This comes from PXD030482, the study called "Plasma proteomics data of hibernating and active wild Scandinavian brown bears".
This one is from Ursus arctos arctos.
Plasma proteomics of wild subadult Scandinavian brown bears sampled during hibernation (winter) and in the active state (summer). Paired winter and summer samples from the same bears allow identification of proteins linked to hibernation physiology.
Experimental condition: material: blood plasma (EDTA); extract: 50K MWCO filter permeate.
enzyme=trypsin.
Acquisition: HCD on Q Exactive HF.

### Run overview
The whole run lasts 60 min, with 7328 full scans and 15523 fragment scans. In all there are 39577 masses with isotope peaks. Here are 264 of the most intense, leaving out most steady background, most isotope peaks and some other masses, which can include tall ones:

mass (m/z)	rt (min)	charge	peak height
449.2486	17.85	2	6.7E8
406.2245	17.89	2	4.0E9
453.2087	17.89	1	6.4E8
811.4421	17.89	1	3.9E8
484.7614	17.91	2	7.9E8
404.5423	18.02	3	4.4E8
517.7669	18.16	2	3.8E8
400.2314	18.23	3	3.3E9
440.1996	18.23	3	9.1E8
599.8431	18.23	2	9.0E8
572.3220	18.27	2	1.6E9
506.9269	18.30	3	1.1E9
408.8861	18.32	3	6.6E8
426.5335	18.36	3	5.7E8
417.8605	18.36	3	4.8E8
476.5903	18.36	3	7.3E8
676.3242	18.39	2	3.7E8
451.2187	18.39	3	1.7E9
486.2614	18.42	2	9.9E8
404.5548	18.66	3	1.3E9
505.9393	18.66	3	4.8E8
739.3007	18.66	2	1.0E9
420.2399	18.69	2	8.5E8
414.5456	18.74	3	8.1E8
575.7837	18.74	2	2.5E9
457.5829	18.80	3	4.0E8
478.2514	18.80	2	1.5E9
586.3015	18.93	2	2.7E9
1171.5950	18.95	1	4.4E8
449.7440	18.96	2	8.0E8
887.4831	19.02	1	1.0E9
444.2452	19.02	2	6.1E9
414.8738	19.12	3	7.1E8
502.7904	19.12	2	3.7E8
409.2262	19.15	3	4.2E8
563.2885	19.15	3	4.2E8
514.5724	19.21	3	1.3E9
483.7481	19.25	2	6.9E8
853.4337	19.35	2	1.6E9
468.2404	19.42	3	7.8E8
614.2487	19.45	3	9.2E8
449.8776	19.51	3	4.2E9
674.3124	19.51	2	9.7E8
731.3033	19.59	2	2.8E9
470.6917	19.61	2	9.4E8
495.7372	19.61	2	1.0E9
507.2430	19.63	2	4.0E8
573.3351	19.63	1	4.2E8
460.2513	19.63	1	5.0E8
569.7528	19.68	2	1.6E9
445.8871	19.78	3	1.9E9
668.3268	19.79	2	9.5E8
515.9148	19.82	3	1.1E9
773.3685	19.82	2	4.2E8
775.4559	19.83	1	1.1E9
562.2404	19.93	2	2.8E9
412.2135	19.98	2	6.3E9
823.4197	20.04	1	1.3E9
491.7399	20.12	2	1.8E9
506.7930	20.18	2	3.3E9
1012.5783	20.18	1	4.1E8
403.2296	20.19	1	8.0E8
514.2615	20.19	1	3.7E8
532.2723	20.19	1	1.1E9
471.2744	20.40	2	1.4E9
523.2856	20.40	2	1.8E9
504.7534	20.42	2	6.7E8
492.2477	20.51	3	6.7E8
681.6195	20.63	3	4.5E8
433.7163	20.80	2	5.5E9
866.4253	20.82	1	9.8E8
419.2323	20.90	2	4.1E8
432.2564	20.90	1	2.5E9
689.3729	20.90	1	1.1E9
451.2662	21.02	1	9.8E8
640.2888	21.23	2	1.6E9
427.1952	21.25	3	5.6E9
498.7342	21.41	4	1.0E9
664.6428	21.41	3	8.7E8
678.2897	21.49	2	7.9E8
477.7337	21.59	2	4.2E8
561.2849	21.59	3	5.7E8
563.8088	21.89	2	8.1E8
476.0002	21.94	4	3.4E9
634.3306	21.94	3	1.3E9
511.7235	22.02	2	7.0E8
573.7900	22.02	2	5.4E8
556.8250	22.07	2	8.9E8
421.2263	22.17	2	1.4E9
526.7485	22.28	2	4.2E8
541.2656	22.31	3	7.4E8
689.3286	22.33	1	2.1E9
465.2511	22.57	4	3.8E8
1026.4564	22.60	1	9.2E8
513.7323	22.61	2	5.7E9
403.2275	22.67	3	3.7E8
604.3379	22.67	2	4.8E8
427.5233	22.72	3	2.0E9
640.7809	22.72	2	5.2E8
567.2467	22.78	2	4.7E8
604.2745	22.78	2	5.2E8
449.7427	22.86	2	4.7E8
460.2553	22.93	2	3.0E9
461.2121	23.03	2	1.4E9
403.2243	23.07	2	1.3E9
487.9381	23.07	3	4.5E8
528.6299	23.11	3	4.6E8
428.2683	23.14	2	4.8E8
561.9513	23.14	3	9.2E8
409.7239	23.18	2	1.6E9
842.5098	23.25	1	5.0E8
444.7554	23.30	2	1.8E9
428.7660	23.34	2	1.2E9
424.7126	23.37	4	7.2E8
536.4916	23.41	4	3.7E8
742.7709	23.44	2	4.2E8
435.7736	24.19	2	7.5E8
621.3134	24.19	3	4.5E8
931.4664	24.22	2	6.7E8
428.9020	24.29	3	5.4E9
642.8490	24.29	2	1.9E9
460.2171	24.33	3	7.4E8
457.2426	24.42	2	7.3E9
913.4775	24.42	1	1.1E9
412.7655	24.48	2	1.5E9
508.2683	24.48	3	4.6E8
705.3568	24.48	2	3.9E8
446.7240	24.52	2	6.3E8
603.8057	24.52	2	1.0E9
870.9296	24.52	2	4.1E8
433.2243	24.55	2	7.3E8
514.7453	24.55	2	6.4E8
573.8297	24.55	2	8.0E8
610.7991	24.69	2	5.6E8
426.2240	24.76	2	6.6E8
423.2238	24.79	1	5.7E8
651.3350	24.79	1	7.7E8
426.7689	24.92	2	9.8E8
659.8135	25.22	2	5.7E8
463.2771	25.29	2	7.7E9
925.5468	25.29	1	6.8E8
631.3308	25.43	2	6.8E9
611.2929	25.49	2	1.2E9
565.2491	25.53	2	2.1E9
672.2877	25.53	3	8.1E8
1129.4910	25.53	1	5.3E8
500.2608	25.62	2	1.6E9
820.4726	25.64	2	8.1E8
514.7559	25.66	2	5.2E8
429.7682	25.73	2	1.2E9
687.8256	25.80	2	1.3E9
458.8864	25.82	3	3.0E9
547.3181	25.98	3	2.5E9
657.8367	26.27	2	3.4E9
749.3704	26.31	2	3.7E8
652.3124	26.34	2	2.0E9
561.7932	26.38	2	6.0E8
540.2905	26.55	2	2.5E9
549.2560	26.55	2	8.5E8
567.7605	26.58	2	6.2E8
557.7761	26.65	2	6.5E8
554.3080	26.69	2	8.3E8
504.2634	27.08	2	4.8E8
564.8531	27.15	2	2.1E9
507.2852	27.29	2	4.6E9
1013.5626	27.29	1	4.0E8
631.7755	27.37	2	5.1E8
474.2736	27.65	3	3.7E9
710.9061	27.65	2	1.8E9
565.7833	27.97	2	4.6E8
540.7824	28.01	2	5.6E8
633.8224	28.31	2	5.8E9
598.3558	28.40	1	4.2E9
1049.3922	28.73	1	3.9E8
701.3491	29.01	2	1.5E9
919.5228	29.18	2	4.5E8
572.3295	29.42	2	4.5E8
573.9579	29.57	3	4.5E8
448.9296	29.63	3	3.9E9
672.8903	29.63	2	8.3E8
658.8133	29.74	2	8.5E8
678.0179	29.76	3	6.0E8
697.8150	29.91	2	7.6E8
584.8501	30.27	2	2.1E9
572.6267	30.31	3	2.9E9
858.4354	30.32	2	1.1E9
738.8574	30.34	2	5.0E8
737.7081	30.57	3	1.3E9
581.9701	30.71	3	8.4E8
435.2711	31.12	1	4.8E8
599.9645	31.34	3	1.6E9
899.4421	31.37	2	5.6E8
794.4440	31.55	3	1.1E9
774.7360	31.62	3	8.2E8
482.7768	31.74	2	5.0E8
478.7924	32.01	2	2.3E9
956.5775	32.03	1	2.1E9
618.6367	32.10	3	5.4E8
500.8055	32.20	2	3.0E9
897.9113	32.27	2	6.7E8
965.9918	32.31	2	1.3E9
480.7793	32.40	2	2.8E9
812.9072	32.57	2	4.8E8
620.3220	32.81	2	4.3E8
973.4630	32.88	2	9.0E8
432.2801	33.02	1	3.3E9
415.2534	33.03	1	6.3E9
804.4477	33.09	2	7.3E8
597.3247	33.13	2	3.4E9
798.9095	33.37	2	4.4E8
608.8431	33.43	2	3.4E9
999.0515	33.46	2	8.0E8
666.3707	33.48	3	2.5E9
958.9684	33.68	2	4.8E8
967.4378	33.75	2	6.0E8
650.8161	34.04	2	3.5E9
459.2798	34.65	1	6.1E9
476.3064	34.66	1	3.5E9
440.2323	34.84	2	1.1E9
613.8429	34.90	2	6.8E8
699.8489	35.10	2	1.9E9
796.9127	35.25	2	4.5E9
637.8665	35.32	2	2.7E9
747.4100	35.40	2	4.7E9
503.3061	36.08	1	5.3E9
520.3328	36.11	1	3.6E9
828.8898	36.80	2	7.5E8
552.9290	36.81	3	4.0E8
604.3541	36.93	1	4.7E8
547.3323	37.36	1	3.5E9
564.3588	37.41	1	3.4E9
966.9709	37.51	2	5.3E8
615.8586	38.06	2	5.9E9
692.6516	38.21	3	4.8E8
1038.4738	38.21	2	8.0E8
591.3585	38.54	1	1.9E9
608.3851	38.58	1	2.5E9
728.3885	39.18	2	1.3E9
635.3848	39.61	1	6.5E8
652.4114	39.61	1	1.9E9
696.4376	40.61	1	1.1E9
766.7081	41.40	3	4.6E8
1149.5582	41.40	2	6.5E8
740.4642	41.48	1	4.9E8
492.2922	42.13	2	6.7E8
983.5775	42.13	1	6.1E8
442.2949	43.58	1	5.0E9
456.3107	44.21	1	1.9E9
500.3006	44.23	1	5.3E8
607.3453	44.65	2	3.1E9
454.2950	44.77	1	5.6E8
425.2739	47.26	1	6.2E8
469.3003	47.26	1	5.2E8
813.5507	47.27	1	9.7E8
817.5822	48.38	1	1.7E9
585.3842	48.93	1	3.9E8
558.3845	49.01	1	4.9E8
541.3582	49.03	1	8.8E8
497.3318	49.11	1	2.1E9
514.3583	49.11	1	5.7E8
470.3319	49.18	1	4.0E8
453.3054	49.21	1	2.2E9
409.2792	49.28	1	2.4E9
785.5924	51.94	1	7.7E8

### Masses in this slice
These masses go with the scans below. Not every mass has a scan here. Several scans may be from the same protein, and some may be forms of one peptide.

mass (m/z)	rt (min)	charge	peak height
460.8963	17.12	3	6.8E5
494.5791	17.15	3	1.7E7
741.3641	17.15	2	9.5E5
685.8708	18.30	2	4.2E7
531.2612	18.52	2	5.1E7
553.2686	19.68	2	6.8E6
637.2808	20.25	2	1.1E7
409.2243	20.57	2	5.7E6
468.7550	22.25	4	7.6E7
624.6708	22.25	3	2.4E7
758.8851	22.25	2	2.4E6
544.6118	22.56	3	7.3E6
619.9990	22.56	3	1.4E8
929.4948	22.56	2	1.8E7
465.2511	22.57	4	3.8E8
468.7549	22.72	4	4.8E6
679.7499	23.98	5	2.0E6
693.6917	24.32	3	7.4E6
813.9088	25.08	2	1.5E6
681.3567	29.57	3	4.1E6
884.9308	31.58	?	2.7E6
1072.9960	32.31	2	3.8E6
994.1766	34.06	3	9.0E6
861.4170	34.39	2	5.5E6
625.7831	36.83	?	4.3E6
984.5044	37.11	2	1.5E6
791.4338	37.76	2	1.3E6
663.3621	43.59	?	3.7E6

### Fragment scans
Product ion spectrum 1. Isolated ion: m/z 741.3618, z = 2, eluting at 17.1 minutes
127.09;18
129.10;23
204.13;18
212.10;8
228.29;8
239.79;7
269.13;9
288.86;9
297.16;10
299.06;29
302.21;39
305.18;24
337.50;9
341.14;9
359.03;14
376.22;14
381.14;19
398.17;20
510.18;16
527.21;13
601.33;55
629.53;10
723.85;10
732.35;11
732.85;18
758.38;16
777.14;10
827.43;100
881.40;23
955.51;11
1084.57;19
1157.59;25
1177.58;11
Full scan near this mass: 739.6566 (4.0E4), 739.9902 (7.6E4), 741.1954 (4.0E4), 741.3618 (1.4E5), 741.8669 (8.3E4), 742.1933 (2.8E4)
Explained peaks: 204.13 y2, 305.18 y3, 376.22 y4, 601.33 y6, 827.43 y8, 955.51 y9, 1084.57 y10, 269.13 b3, 398.17 b4, 527.21 b5, 881.40 b8, 129.10 y1-H2O, 381.14 b4-NH3, 510.18 b5-NH3, 127.09 a2, 732.35 prec-H2O^2+, 732.85 prec-NH3^2+, 212.10 int PN, 297.16 int PQA, 341.14 int PNE
Putative IDs:
1. GPNEEKPEPQATGK - 99%
Source protein: Trans-golgi network protein 2 (A0A452SU43, Ursus americanus)

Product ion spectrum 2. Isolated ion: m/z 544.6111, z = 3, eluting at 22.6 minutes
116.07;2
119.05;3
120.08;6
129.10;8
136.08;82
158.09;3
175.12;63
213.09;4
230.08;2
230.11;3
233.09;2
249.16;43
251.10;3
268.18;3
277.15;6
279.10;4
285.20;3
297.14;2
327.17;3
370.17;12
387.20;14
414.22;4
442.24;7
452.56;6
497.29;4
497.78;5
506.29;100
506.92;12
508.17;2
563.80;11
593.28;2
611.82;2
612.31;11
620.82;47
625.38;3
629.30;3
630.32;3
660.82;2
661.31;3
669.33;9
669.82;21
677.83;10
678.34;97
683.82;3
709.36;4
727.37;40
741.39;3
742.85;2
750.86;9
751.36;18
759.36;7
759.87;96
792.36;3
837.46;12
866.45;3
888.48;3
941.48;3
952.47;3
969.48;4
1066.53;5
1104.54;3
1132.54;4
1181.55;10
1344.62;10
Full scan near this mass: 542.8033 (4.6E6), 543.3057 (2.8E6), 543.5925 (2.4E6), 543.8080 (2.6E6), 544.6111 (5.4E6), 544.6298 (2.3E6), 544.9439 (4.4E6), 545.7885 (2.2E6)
Explained peaks: 175.12 y1, 387.20 y3, 630.32 y6, 727.37 y7, 442.24 y8^2+, 506.29 y9^2+, 563.80 y10^2+, 620.82 y11^2+, 414.22 y11^3+, 678.34 y12^2+, 452.56 y12^3+, 759.87 y13^2+, 506.92 y13^3+, 277.15 b2, 158.09 y1-NH3, 370.17 y3-NH3, 612.31 y6-H2O, 709.36 y7-H2O, 866.45 y8-NH3, 497.78 y9-NH3^2+, 611.82 y11-H2O^2+, 669.33 y12-H2O^2+, 669.82 y12-NH3^2+, 750.86 y13-H2O^2+, 751.36 y13-NH3^2+, 249.16 a2, 213.09 int PD, 230.08 int DN, 251.10 int YD-CO, 279.10 int YD, 285.20 int KR, 508.17 int YDND, 136.08 imm(Y)
Putative IDs:
1. IYDNDKRPSGVPDR - 99%
Source protein: Ig-like domain-containing protein (A0A452QHI1, Ursus americanus)

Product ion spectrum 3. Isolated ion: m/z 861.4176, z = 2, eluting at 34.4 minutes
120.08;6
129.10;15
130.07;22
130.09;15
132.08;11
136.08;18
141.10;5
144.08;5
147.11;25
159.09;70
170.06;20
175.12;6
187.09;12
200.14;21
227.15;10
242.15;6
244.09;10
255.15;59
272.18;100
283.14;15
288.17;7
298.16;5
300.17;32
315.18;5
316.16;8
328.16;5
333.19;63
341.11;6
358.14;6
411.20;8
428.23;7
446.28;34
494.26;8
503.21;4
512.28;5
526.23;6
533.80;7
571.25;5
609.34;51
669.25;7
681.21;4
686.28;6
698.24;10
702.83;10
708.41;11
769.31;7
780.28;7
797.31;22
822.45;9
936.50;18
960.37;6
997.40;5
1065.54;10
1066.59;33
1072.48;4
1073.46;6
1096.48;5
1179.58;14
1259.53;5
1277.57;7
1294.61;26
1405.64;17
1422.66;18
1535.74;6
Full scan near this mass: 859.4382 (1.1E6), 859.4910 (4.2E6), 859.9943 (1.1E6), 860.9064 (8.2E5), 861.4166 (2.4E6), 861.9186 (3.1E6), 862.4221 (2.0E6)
Explained peaks: 147.11 y1, 333.19 y2, 446.28 y3, 609.34 y4, 708.41 y5, 822.45 y6, 936.50 y7, 1065.54 y8, 1179.58 y9, 1294.61 y10, 1422.66 y11, 1535.74 y12, 300.17 b2, 428.23 b3, 129.10 y1-H2O, 130.09 y1-NH3, 315.18 y2-H2O, 316.16 y2-NH3, 1277.57 y10-NH3, 1405.64 y11-NH3, 702.83 y11-H2O^2+, 411.20 b3-NH3, 526.23 b4-NH3, 769.31 b6-NH3, 997.40 b8-NH3, 1096.48 b9-NH3, 1259.53 b10-NH3, 272.18 a2, 242.15 int LQ, 244.09 int QD, 328.16 int NNV, 358.14 int QDN, 136.08 imm(Y), 159.09 imm(W)
Putative IDs:
1. WLQDNENNVYLWK - 99%
Source protein: LRRCT domain-containing protein (A0A452QF24, Ursus americanus)

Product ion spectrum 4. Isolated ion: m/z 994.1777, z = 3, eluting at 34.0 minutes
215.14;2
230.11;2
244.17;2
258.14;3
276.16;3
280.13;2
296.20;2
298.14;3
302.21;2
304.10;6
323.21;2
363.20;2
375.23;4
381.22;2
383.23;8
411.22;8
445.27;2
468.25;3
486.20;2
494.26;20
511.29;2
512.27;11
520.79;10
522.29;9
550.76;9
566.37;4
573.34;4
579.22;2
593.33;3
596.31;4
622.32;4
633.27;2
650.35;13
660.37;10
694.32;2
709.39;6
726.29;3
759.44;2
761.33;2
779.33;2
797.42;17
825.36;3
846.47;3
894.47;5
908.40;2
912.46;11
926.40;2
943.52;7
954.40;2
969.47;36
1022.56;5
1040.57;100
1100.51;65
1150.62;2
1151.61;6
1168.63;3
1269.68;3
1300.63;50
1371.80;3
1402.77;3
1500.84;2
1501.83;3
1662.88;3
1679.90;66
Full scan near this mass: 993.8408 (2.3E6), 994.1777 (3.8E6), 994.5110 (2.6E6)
Explained peaks: no assignments
Putative IDs: no peptide assigned

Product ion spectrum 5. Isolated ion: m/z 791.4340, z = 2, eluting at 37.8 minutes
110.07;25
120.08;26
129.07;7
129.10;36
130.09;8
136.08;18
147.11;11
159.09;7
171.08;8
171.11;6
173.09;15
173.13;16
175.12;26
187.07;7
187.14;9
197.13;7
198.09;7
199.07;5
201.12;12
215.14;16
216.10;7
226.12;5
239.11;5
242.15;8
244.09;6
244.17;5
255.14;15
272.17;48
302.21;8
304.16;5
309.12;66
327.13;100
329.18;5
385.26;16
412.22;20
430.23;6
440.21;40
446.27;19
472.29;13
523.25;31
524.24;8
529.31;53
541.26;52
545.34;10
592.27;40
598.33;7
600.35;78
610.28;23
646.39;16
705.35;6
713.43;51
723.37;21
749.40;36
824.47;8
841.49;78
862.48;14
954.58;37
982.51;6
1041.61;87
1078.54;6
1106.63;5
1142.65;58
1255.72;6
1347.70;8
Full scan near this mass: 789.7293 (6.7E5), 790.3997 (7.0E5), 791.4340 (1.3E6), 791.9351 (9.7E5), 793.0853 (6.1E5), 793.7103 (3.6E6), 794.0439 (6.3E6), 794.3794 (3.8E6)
Explained peaks: 175.12 y1, 272.17 y2, 385.26 y3, 472.29 y4, 529.31 y5, 600.35 y6, 713.43 y7, 841.49 y8, 954.58 y9, 1041.61 y10, 1142.65 y11, 199.07 b2, 327.13 b3, 440.21 b4, 541.26 b5, 982.51 b9, 255.14 y2-NH3, 824.47 y8-NH3, 309.12 b3-H2O, 523.25 b5-H2O, 610.28 b6-H2O, 723.37 b7-H2O, 171.08 a2, 412.22 a4, 129.07 int AG, 173.13 int SL-CO, 187.14 int LT-CO, 197.13 int LT-H2O, 198.09 int SQ-H2O, 201.12 int SL, 215.14 int LT, 216.10 int SQ, 242.15 int QL, 329.18 int SQL, 430.23 int SQLT
Putative IDs:
1. [Gln->pyro-Glu]-QSQLTSLQIAGSLPR - 99%
Source protein: LRRCT domain-containing protein (A0A452QF24, Ursus americanus)

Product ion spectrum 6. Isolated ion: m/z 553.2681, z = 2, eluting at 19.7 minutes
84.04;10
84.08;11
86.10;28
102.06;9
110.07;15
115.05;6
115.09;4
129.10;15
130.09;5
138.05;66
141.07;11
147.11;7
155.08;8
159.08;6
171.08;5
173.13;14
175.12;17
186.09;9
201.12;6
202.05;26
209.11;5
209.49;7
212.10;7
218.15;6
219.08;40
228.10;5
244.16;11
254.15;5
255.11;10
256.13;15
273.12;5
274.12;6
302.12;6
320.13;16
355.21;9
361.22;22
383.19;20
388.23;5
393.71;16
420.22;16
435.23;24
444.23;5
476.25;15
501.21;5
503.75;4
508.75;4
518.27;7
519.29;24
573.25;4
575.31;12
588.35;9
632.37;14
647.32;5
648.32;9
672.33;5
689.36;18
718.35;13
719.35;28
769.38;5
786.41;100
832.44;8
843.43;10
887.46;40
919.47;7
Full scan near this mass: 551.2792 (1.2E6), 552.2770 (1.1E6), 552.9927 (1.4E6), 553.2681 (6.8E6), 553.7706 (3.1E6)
Explained peaks: 175.12 y1, 361.22 y3, 476.25 y4, 575.31 y5, 689.36 y6, 786.41 y7, 393.71 y7^2+, 887.46 y8, 444.23 y8^2+, 219.08 b2, 320.13 b3, 672.33 y6-NH3, 769.38 y7-NH3, 435.23 y8-H2O^2+, 508.75 y9-H2O^2+, 155.08 b2-CH4SO, 256.13 b3-CH4SO, 302.12 b3-H2O
Putative IDs:
1. AM[Oxidation]TPNVDSVR - 99%
Source protein: LRRCT domain-containing protein (A0A452QF24, Ursus americanus)

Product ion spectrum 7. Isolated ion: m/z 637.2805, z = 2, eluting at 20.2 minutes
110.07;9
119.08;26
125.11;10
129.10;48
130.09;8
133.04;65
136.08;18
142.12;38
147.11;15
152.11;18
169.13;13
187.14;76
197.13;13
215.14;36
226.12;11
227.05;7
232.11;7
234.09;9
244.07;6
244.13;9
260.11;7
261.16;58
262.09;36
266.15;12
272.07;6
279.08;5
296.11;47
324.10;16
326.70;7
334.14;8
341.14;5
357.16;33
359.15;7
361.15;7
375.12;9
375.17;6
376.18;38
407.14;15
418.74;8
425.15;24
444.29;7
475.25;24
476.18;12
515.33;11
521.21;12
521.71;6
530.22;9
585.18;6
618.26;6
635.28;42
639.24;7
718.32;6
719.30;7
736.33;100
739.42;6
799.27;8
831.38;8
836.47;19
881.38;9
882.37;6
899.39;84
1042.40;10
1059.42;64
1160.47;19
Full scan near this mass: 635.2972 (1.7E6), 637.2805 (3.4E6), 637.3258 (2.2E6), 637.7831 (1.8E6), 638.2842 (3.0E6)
Explained peaks: 147.11 y1, 261.16 y2, 376.18 y3, 475.25 y4, 635.28 y5, 736.33 y6, 899.39 y7, 1059.42 y8, 530.22 y8^2+, 1160.47 y9, 215.14 b2, 375.17 b3, 129.10 y1-H2O, 130.09 y1-NH3, 244.13 y2-NH3, 359.15 y3-NH3, 618.26 y5-NH3, 718.32 y6-H2O, 719.30 y6-NH3, 881.38 y7-H2O, 882.37 y7-NH3, 1042.40 y8-NH3, 521.21 y8-H2O^2+, 521.71 y8-NH3^2+, 197.13 b2-H2O, 357.16 b3-H2O, 187.14 a2, 232.11 int C[Carbamidomethyl]V-CO, 234.09 int TC[Carbamidomethyl]-CO, 260.11 int C[Carbamidomethyl]V, 262.09 int TC[Carbamidomethyl], 296.11 int C[Carbamidomethyl]Y-CO, 324.10 int C[Carbamidomethyl]Y, 361.15 int TC[Carbamidomethyl]V, 407.14 int TC[Carbamidomethyl]Y-H2O, 425.15 int TC[Carbamidomethyl]Y, 476.18 int TC[Carbamidomethyl]VD, 585.18 int C[Carbamidomethyl]YTC[Carbamidomethyl], 133.04 imm(C(cam)), 136.08 imm(Y)
Putative IDs:
1. LTC[Carbamidomethyl]YTC[Carbamidomethyl]VDNK - 99%
Source protein: MAC-inhibitory protein (CD59, A0A452S919, Ursus americanus)

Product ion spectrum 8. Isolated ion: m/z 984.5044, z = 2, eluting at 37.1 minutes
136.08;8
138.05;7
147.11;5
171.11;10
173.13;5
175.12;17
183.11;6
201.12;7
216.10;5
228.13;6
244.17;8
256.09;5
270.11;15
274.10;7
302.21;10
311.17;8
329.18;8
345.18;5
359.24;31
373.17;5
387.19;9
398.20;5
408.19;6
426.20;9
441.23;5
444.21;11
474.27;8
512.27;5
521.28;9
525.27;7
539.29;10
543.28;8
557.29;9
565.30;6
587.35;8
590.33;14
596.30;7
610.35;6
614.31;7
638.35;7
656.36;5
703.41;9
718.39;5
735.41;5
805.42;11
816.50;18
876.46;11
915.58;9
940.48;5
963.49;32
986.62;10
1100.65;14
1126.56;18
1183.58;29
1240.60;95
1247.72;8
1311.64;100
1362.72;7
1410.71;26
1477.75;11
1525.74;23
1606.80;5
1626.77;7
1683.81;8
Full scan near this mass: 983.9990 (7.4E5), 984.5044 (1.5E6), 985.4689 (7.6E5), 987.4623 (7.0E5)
Explained peaks: 175.12 y1, 359.24 y3, 474.27 y4, 587.35 y5, 718.39 y6, 805.42 y7, 876.46 y8, 963.49 y9, 1126.56 y10, 1183.58 y11, 1240.60 y12, 1311.64 y13, 1410.71 y14, 1525.74 y15, 1626.77 y16, 1683.81 y17, 171.11 b2, 557.29 b6, 656.36 b7, 539.29 b6-H2O, 638.35 b7-H2O, 228.13 int GLG, 256.09 int GTD-H2O, 274.10 int GTD, 329.18 int GLGT, 373.17 int GTDV, 387.19 int LGTD, 136.08 imm(Y)
Putative IDs:
1. IGLGTDVAGGYSASMLDAIR with an M+1 precursor - 99%
Source protein: Guanine deaminase (GDA, A0A384C2W3, Ursus maritimus)

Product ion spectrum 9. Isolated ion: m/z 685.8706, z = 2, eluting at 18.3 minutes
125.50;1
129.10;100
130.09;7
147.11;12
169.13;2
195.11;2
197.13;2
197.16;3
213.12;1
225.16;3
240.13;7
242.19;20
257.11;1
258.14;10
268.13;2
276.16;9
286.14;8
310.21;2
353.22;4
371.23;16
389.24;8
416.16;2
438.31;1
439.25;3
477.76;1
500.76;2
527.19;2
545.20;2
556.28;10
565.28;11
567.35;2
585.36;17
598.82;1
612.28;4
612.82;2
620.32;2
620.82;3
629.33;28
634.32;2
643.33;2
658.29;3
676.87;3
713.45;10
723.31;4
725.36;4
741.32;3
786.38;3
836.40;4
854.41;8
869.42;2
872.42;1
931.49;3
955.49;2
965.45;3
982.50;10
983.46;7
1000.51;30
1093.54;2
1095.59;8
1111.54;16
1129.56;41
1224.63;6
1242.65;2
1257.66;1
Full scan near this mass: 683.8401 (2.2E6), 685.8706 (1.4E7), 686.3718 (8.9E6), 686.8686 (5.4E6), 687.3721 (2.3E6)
Explained peaks: no assignments
Putative IDs: none found

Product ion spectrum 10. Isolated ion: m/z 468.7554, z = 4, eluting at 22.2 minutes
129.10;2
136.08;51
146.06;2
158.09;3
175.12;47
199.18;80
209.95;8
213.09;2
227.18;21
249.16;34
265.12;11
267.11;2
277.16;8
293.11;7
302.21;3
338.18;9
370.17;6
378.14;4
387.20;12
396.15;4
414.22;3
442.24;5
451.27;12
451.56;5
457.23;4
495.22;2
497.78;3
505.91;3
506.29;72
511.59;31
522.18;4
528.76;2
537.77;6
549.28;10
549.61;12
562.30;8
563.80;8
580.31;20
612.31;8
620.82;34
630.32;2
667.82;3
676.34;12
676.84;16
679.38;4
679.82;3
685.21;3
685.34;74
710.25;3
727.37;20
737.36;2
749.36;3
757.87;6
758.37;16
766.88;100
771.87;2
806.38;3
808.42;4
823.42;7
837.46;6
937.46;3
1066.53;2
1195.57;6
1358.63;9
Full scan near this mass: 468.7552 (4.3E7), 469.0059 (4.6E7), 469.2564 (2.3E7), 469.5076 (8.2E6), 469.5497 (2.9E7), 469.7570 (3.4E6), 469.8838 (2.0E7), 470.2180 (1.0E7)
Explained peaks: no assignments
Putative IDs: none found

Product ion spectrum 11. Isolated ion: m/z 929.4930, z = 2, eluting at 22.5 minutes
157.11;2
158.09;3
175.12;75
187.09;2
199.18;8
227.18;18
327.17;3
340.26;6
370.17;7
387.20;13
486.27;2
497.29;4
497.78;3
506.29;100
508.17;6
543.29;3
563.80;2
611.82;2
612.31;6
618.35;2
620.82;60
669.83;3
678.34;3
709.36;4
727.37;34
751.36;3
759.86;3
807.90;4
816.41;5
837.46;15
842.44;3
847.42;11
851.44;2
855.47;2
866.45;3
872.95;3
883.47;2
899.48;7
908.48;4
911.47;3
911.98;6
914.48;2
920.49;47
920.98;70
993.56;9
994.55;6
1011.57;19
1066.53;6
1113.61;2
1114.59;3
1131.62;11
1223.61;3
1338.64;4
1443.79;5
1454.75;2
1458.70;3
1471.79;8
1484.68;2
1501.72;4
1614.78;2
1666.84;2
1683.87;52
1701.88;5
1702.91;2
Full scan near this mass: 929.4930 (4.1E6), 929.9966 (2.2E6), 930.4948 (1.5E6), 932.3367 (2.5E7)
Against scan 2, the neutral mass is about 226.16 Da heavier. The two peak together, so the shorter may have broken off the longer in the ion source. Recurring here: scan 2's y1, y3, y7, y9^2+, y10^2+, y11^2+, y12^2+ and y13^2+.
Explained peaks: 175.12 y1, 387.20 y3, 486.27 y4, 543.29 y5, 727.37 y7, 883.47 y8, 1011.57 y9, 506.29 y9^2+, 563.80 y10^2+, 620.82 y11^2+, 678.34 y12^2+, 759.86 y13^2+, 816.41 y14^2+, 872.95 y15^2+, 227.18 b2, 340.26 b3, 618.35 b5, 847.42 b7, 1131.62 b9, 1471.79 b13, 1683.87 b15, 842.44 b15^2+, 157.11 y1-H2O, 158.09 y1-NH3, 370.17 y3-NH3, 612.31 y6-H2O, 709.36 y7-H2O, 866.45 y8-NH3, 993.56 y9-H2O, 994.55 y9-NH3, 497.29 y9-H2O^2+, 497.78 y9-NH3^2+, 1223.61 y11-NH3, 611.82 y11-H2O^2+, 1338.64 y12-NH3, 669.83 y12-NH3^2+, 751.36 y13-NH3^2+, 1614.78 y14-NH3, 807.90 y14-NH3^2+, 1113.61 b9-H2O, 1114.59 b9-NH3, 1454.75 b13-NH3, 1666.84 b15-NH3, 199.18 a2, 1443.79 a13, 920.49 prec-H2O^2+, 920.98 prec-NH3^2+, 508.17 int YDND
Putative IDs:
1. LLIYDNDKRPSGVPDR - 99%
Source protein: Ig-like domain-containing protein (A0A452QHI1, Ursus americanus)

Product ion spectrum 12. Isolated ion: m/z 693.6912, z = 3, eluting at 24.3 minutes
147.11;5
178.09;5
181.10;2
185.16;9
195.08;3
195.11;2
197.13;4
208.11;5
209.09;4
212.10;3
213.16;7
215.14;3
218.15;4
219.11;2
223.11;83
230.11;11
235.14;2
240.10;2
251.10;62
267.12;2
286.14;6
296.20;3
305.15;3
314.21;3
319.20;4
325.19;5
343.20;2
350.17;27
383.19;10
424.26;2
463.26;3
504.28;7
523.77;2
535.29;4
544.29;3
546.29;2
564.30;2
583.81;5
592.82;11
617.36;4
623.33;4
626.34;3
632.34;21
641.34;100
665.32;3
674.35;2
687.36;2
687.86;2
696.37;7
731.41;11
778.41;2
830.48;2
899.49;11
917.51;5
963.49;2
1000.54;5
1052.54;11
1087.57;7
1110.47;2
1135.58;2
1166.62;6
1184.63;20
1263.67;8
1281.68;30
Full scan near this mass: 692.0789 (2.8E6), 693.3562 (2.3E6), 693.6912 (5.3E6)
Explained peaks: no assignments
Putative IDs: none found

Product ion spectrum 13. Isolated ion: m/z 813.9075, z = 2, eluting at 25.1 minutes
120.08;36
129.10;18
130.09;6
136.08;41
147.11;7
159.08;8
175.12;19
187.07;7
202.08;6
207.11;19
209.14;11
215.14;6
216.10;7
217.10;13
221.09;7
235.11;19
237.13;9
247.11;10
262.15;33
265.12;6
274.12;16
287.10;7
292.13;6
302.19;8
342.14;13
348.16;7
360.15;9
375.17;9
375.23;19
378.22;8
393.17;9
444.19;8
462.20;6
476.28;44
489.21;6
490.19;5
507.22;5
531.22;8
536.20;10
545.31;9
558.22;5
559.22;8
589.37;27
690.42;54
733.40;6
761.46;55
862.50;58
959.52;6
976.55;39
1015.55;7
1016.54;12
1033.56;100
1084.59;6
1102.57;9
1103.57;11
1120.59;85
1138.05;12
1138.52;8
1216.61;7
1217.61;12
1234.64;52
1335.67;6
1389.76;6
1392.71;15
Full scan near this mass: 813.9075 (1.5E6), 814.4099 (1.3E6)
Explained peaks: 175.12 y1, 262.15 y2, 375.23 y3, 476.28 y4, 589.37 y5, 690.42 y6, 761.46 y7, 862.50 y8, 976.55 y9, 1033.56 y10, 1120.59 y11, 1234.64 y12, 1392.71 y14, 235.11 b2, 292.13 b3, 393.17 b4, 507.22 b5, 959.52 y9-NH3, 1015.55 y10-H2O, 1016.54 y10-NH3, 1103.57 y11-NH3, 1217.61 y12-NH3, 217.10 b2-H2O, 274.12 b3-H2O, 375.17 b4-H2O, 489.21 b5-H2O, 490.19 b5-NH3, 207.11 a2, 159.08 int GT, 202.08 int NS, 215.14 int TL, 216.10 int TN, 360.15 int SGTN, 120.08 imm(F)
Putative IDs:
1. FSGTNSGNTATLTISR - 99%
Source protein: Ig-like domain-containing protein (A0A452Q966, Ursus americanus)

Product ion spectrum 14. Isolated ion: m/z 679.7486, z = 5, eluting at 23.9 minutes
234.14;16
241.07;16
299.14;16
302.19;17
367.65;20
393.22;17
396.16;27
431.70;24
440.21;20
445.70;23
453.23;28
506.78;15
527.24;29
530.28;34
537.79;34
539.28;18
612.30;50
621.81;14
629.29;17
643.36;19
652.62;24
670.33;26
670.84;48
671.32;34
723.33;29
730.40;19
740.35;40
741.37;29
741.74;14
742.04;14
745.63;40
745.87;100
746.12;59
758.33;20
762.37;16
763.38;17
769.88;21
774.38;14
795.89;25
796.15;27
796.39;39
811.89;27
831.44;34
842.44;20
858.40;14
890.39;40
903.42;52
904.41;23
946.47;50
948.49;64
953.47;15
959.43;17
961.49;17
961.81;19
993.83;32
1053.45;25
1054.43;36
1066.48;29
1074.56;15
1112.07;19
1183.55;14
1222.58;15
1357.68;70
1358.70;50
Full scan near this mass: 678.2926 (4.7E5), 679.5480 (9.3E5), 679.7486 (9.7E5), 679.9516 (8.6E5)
Explained peaks: 393.22 y3, 530.28 y4, 643.36 y5, 730.40 y6, 831.44 y7, 946.47 y8, 1074.56 y9, 537.79 y9^2+, 1357.68 y12, 453.23 y12^3+, 842.44 y15^2+, 948.49 y17^2+, 961.49 y26^3+, 993.83 y27^3+, 621.81 y11-H2O^2+, 670.84 y12-NH3^2+, 299.14 int SNP, 440.21 int PDLN, 539.28 int PTKPD, 629.29 int PSSDNK
Putative IDs:
1. LVSNPSSDNKEPTKPDLNVPADKDTSLHAFR with an M+2 precursor - 85%
Source protein: Trans-golgi network protein 2 (A0A452SU43, Ursus americanus)

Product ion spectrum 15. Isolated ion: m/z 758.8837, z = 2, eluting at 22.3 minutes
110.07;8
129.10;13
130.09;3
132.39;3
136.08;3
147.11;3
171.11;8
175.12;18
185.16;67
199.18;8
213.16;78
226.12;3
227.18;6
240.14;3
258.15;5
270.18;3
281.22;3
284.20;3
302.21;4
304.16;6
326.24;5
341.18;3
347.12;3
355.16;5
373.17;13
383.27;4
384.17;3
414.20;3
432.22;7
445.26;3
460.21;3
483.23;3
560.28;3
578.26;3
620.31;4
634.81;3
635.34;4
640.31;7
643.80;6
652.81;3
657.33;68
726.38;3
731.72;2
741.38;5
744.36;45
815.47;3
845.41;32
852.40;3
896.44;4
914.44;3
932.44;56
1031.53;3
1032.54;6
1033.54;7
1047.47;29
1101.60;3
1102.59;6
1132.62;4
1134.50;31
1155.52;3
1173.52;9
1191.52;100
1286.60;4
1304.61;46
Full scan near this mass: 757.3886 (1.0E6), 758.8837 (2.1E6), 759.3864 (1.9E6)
Explained peaks: 175.12 y1, 304.16 y2, 432.22 y3, 560.28 y4, 657.33 y5, 744.36 y6, 845.41 y7, 932.44 y8, 1047.47 y9, 1134.50 y10, 1191.52 y11, 1304.61 y12, 652.81 y12^2+, 213.16 b2, 326.24 b3, 383.27 b4, 640.31 y5-NH3, 414.20 y7-H2O^2+, 914.44 y8-H2O, 1173.52 y11-H2O, 1286.60 y12-H2O, 643.80 y12-H2O^2+, 185.16 a2, 171.11 int LG, 199.18 int LL-CO, 226.12 int PQ, 227.18 int LL, 240.14 int LGS-H2O, 258.15 int LGS, 284.20 int LLG, 347.12 int GSDS, 373.17 int LGSD
Putative IDs:
1. VLLGSDSTSPQQER - 99%
Source protein: Trans-golgi network protein 2 (A0A452SU43, Ursus americanus)

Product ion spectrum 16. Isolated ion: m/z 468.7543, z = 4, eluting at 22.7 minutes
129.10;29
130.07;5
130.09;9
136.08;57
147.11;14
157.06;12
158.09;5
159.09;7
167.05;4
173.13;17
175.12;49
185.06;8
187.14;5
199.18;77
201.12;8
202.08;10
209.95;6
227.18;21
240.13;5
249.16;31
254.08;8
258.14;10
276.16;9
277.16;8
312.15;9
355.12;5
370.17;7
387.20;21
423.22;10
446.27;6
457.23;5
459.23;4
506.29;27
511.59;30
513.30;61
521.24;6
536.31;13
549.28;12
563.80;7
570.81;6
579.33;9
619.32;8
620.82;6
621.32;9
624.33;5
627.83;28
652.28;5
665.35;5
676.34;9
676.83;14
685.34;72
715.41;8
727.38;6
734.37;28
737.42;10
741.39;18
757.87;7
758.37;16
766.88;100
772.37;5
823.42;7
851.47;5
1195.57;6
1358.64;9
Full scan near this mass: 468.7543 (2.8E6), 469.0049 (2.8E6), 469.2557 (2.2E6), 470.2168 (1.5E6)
Explained peaks: 175.12 y1, 387.20 y3, 727.38 y7, 513.30 y9^2+, 570.81 y10^2+, 627.83 y11^2+, 685.34 y12^2+, 457.23 y12^3+, 766.88 y13^2+, 511.59 y13^3+, 823.42 y14^2+, 549.28 y14^3+, 227.18 b2, 158.09 y1-NH3, 370.17 y3-NH3, 619.32 y11-NH3^2+, 676.34 y12-H2O^2+, 676.83 y12-NH3^2+, 757.87 y13-H2O^2+, 758.37 y13-NH3^2+, 199.18 a2, 249.16 int IY-CO, 277.16 int IY, 312.15 int VPD, 136.08 imm(Y)
Putative IDs:
1. LLIYDNDKR[Methyl]PSGVPDR - 40%
2. LLIYDND[Methyl]KRPSGVPDR - 25%
3. LLIYDNDK[Methyl]RPSGVPDR - 15%
Same sequence; the site is what is uncertain.
Source protein: Ig-like domain-containing protein (A0A452QHI1, Ursus americanus), if the peptide is right

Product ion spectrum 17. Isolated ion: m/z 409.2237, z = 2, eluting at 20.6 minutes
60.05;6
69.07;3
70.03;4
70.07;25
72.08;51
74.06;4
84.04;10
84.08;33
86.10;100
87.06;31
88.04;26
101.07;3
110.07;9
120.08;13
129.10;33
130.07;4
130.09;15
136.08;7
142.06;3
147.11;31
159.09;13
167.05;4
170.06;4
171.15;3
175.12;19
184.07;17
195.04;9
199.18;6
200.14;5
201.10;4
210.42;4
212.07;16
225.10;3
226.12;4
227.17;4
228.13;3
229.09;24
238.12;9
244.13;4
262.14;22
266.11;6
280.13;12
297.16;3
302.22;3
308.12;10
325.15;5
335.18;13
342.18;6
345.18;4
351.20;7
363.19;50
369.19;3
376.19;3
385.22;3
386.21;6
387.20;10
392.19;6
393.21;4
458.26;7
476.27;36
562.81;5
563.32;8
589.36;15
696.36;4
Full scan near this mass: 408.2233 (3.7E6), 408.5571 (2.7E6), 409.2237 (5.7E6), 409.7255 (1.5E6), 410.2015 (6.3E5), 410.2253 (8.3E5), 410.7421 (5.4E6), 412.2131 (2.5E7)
Explained peaks: 147.11 y1, 262.14 y2, 363.19 y3, 476.27 y4, 589.36 y5, 229.09 b2, 342.18 b3, 129.10 y1-H2O, 130.09 y1-NH3, 244.13 y2-H2O, 345.18 y3-H2O, 458.26 y4-H2O, 212.07 b2-NH3, 325.15 b3-NH3, 87.06 a1, 201.10 a2, 199.18 int LL-CO, 200.14 int NL-CO, 227.17 int LL, 228.13 int NL, 74.06 imm(T), 84.08 imm(K-NH3), 86.10 imm(L/I), 88.04 imm(D)
Putative IDs:
1. NNLLTDK - 99%
Source protein: Guanine deaminase (GDA, A0A384C2W3, Ursus maritimus)

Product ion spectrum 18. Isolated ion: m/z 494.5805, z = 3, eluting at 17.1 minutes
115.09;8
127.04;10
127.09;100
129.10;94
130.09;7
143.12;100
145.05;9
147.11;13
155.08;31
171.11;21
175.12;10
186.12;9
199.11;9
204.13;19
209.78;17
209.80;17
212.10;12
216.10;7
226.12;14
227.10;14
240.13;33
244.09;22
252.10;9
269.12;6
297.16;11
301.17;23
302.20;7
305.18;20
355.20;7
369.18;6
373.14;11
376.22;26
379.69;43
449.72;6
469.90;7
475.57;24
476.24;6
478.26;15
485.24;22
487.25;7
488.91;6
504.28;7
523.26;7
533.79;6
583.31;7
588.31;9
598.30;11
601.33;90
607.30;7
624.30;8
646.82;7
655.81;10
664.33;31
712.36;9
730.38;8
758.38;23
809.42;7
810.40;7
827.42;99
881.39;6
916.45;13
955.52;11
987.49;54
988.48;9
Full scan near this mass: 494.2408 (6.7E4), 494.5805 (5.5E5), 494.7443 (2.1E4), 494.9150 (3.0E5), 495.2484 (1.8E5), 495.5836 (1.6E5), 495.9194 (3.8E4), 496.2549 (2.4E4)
Same neutral mass as scan 1, at another charge and at about the same time. The peaks in common include that scan's b3, b8, y2, y3, y4, y6, y8 and y9.
Explained peaks: 147.11 y1, 204.13 y2, 305.18 y3, 376.22 y4, 504.28 y5, 601.33 y6, 301.17 y6^2+, 730.38 y7, 827.42 y8, 955.52 y9, 478.26 y9^2+, 607.30 y11^2+, 664.33 y12^2+, 475.57 y13^3+, 155.08 b2, 269.12 b3, 881.39 b8, 129.10 y1-H2O, 130.09 y1-NH3, 186.12 y2-H2O, 487.25 y5-NH3, 583.31 y6-H2O, 712.36 y7-H2O, 809.42 y8-H2O, 810.40 y8-NH3, 598.30 y11-H2O^2+, 655.81 y12-NH3^2+, 252.10 b3-NH3, 127.09 a2, 488.91 prec-NH3^3+, 199.11 int PE-CO, 212.10 int PN, 216.10 int NE-CO, 226.12 int PQ, 227.10 int PE, 244.09 int NE, 297.16 int PQA, 355.20 int EKP, 373.14 int NEE
Putative IDs:
1. GPNEEKPEPQATGK - 99%
Source protein: Trans-golgi network protein 2 (A0A452SU43, Ursus americanus)

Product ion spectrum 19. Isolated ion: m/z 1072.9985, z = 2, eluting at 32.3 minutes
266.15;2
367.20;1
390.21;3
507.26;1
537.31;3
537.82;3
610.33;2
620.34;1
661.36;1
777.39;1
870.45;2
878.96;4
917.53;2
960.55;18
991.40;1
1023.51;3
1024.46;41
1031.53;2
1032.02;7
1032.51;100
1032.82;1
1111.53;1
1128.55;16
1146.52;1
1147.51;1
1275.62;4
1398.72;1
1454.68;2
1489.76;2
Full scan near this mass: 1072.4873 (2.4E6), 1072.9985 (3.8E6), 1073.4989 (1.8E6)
Explained peaks: no assignments
Putative IDs: unknown

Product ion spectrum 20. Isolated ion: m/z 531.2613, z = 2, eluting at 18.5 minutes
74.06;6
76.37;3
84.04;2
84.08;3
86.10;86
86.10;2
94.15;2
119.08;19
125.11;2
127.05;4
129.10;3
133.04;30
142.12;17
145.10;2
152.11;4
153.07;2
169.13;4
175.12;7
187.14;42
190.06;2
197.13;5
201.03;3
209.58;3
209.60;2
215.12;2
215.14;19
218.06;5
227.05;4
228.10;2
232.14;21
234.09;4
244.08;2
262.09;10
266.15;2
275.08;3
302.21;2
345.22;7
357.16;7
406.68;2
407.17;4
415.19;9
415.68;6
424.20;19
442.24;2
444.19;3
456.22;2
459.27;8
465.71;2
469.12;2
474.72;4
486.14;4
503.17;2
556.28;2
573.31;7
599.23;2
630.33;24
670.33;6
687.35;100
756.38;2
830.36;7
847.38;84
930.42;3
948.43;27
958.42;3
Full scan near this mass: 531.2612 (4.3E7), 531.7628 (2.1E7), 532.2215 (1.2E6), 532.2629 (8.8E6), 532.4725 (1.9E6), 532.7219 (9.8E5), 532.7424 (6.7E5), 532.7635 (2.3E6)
Explained peaks: 175.12 y1, 232.14 y2, 345.22 y3, 459.27 y4, 573.31 y5, 630.33 y6, 687.35 y7, 847.38 y8, 424.20 y8^2+, 948.43 y9, 474.72 y9^2+, 215.14 b2, 215.12 y2-NH3, 442.24 y4-NH3, 556.28 y5-NH3, 670.33 y7-NH3, 830.36 y8-NH3, 415.68 y8-NH3^2+, 930.42 y9-H2O, 465.71 y9-H2O^2+, 197.13 b2-H2O, 357.16 b3-H2O, 187.14 a2, 190.06 int C[Carbamidomethyl]G-CO, 218.06 int C[Carbamidomethyl]G, 234.09 int TC[Carbamidomethyl]-CO, 244.08 int TC[Carbamidomethyl]-H2O, 262.09 int TC[Carbamidomethyl], 275.08 int C[Carbamidomethyl]GG, 74.06 imm(T), 86.10 imm(L/I), 133.04 imm(C(cam))
Putative IDs:
1. ITC[Carbamidomethyl]GGNNIGR - 99%
Source protein: Ig-like domain-containing protein (A0A452Q966, Ursus americanus)

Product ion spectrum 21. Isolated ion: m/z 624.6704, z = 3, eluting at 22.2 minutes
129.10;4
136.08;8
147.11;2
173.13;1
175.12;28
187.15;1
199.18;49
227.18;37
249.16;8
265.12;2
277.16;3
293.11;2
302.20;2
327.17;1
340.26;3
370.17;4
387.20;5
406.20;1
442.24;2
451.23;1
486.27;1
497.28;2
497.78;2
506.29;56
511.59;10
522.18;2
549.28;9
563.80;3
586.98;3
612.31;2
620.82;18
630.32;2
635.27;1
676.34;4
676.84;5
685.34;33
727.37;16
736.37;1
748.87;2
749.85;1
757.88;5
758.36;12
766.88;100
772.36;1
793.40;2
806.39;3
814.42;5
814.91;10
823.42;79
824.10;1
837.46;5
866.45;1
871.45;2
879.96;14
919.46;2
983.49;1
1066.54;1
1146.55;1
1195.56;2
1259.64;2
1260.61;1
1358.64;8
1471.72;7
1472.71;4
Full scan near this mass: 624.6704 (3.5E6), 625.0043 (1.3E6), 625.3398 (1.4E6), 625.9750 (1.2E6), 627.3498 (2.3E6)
Explained peaks: no assignments
Putative IDs: unassigned

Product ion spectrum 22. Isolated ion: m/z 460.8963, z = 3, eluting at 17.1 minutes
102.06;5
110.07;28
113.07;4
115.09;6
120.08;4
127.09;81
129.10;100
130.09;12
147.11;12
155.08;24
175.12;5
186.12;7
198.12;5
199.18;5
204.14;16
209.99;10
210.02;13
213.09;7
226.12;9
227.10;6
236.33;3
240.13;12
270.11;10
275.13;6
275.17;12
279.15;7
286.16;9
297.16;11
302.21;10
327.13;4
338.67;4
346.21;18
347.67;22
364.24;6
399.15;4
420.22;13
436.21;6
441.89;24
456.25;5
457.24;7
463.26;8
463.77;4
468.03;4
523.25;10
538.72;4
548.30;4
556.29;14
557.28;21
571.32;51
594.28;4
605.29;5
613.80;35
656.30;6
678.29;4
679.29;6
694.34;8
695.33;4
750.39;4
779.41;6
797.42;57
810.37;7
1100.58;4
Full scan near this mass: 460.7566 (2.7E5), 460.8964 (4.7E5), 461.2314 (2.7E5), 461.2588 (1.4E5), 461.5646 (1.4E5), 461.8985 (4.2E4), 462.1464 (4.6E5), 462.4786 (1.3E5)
Explained peaks: 147.11 y1, 204.14 y2, 275.17 y3, 346.21 y4, 571.32 y6, 286.16 y6^2+, 797.42 y8, 463.26 y9^2+, 556.29 y11^2+, 613.80 y12^2+, 441.89 y13^3+, 155.08 b2, 270.11 b3, 327.13 b4, 810.37 b8, 129.10 y1-H2O, 130.09 y1-NH3, 186.12 y2-H2O, 457.24 y5-NH3, 779.41 y8-H2O, 605.29 y12-NH3^2+, 127.09 a2, 198.12 int PQ-CO, 213.09 int PN[Deamidated], 226.12 int PQ, 227.10 int PE, 297.16 int PQA, 523.25 int PEPQA, 102.06 imm(E)
Putative IDs:
1. GPN[Deamidated]GEKPEPQAAGK - 99%
Source protein: Trans-golgi network protein 2 (A0A452SU43, Ursus americanus)

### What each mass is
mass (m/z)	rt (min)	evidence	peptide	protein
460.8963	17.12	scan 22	GPN[Deamidated]GEKPEPQAAGK	Trans-golgi network protein 2 (A0A452SU43)
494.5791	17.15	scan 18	GPNEEKPEPQATGK	Trans-golgi network protein 2 (A0A452SU43)
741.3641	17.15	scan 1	GPNEEKPEPQATGK	Trans-golgi network protein 2 (A0A452SU43)
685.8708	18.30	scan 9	unknown	-
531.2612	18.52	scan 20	ITC[Carbamidomethyl]GGNNIGR	Ig-like domain-containing protein (A0A452Q966)
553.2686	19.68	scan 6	AM[Oxidation]TPNVDSVR	LRRCT domain-containing protein (A0A452QF24)
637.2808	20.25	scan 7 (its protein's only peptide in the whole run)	LTC[Carbamidomethyl]YTC[Carbamidomethyl]VDNK	CD59 (rests on one peptide)
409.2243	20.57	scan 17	NNLLTDK	GDA
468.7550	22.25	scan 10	unknown	-
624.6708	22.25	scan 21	unknown	-
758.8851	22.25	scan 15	VLLGSDSTSPQQER	Trans-golgi network protein 2 (A0A452SU43)
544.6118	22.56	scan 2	IYDNDKRPSGVPDR	Ig-like domain-containing protein (A0A452QHI1)
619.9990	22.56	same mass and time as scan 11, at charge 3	LLIYDNDKRPSGVPDR	Ig-like domain-containing protein (A0A452QHI1)
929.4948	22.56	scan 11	LLIYDNDKRPSGVPDR	Ig-like domain-containing protein (A0A452QHI1)
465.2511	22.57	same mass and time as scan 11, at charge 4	LLIYDNDKRPSGVPDR	Ig-like domain-containing protein (A0A452QHI1)
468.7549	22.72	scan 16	LLIYDNDKR[Methyl]PSGVPDR (only a guess)	Ig-like domain-containing protein (A0A452QHI1), if the peptide is right
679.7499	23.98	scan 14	LVSNPSSDNKEPTKPDLNVPADKDTSLHAFR with an M+2 precursor	Trans-golgi network protein 2 (A0A452SU43)
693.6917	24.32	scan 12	unknown	-
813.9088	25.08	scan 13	FSGTNSGNTATLTISR	Ig-like domain-containing protein (A0A452Q966)
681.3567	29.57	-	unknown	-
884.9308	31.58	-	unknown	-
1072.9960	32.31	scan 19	unknown	-
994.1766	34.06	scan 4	unknown	-
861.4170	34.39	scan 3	WLQDNENNVYLWK	LRRCT domain-containing protein (A0A452QF24)
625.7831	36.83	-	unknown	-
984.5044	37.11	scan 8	IGLGTDVAGGYSASMLDAIR with an M+1 precursor	GDA
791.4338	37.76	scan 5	[Gln->pyro-Glu]-QSQLTSLQIAGSLPR	LRRCT domain-containing protein (A0A452QF24)
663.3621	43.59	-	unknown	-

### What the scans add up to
- Scans 1, 14, 15, 18 and 22: 4 peptides of Trans-golgi network protein 2 (A0A452SU43, Ursus americanus). These scans cover residues 50-63, 120-133, 208-238 and 245-258 of its 413 residues.
- Scans 2 and 11: 2 peptides of Ig-like domain-containing protein (A0A452QHI1, Ursus americanus). These scans cover residues 66-81 of its 153 residues. Scan 16 may belong here too.
- Scans 3, 5 and 6: 3 peptides of LRRCT domain-containing protein (A0A452QF24, Ursus americanus). These scans cover residues 80-94, 235-247 and 254-263 of its 390 residues.
- Scans 8 and 17: 2 peptides of Guanine deaminase (GDA, A0A384C2W3, Ursus maritimus). These scans cover residues 268-274 and 325-344 of its 454 residues.
- Scans 13 and 20: 2 peptides of Ig-like domain-containing protein (A0A452Q966, Ursus americanus). These scans cover residues 22-31 and 63-78 of its 101 residues.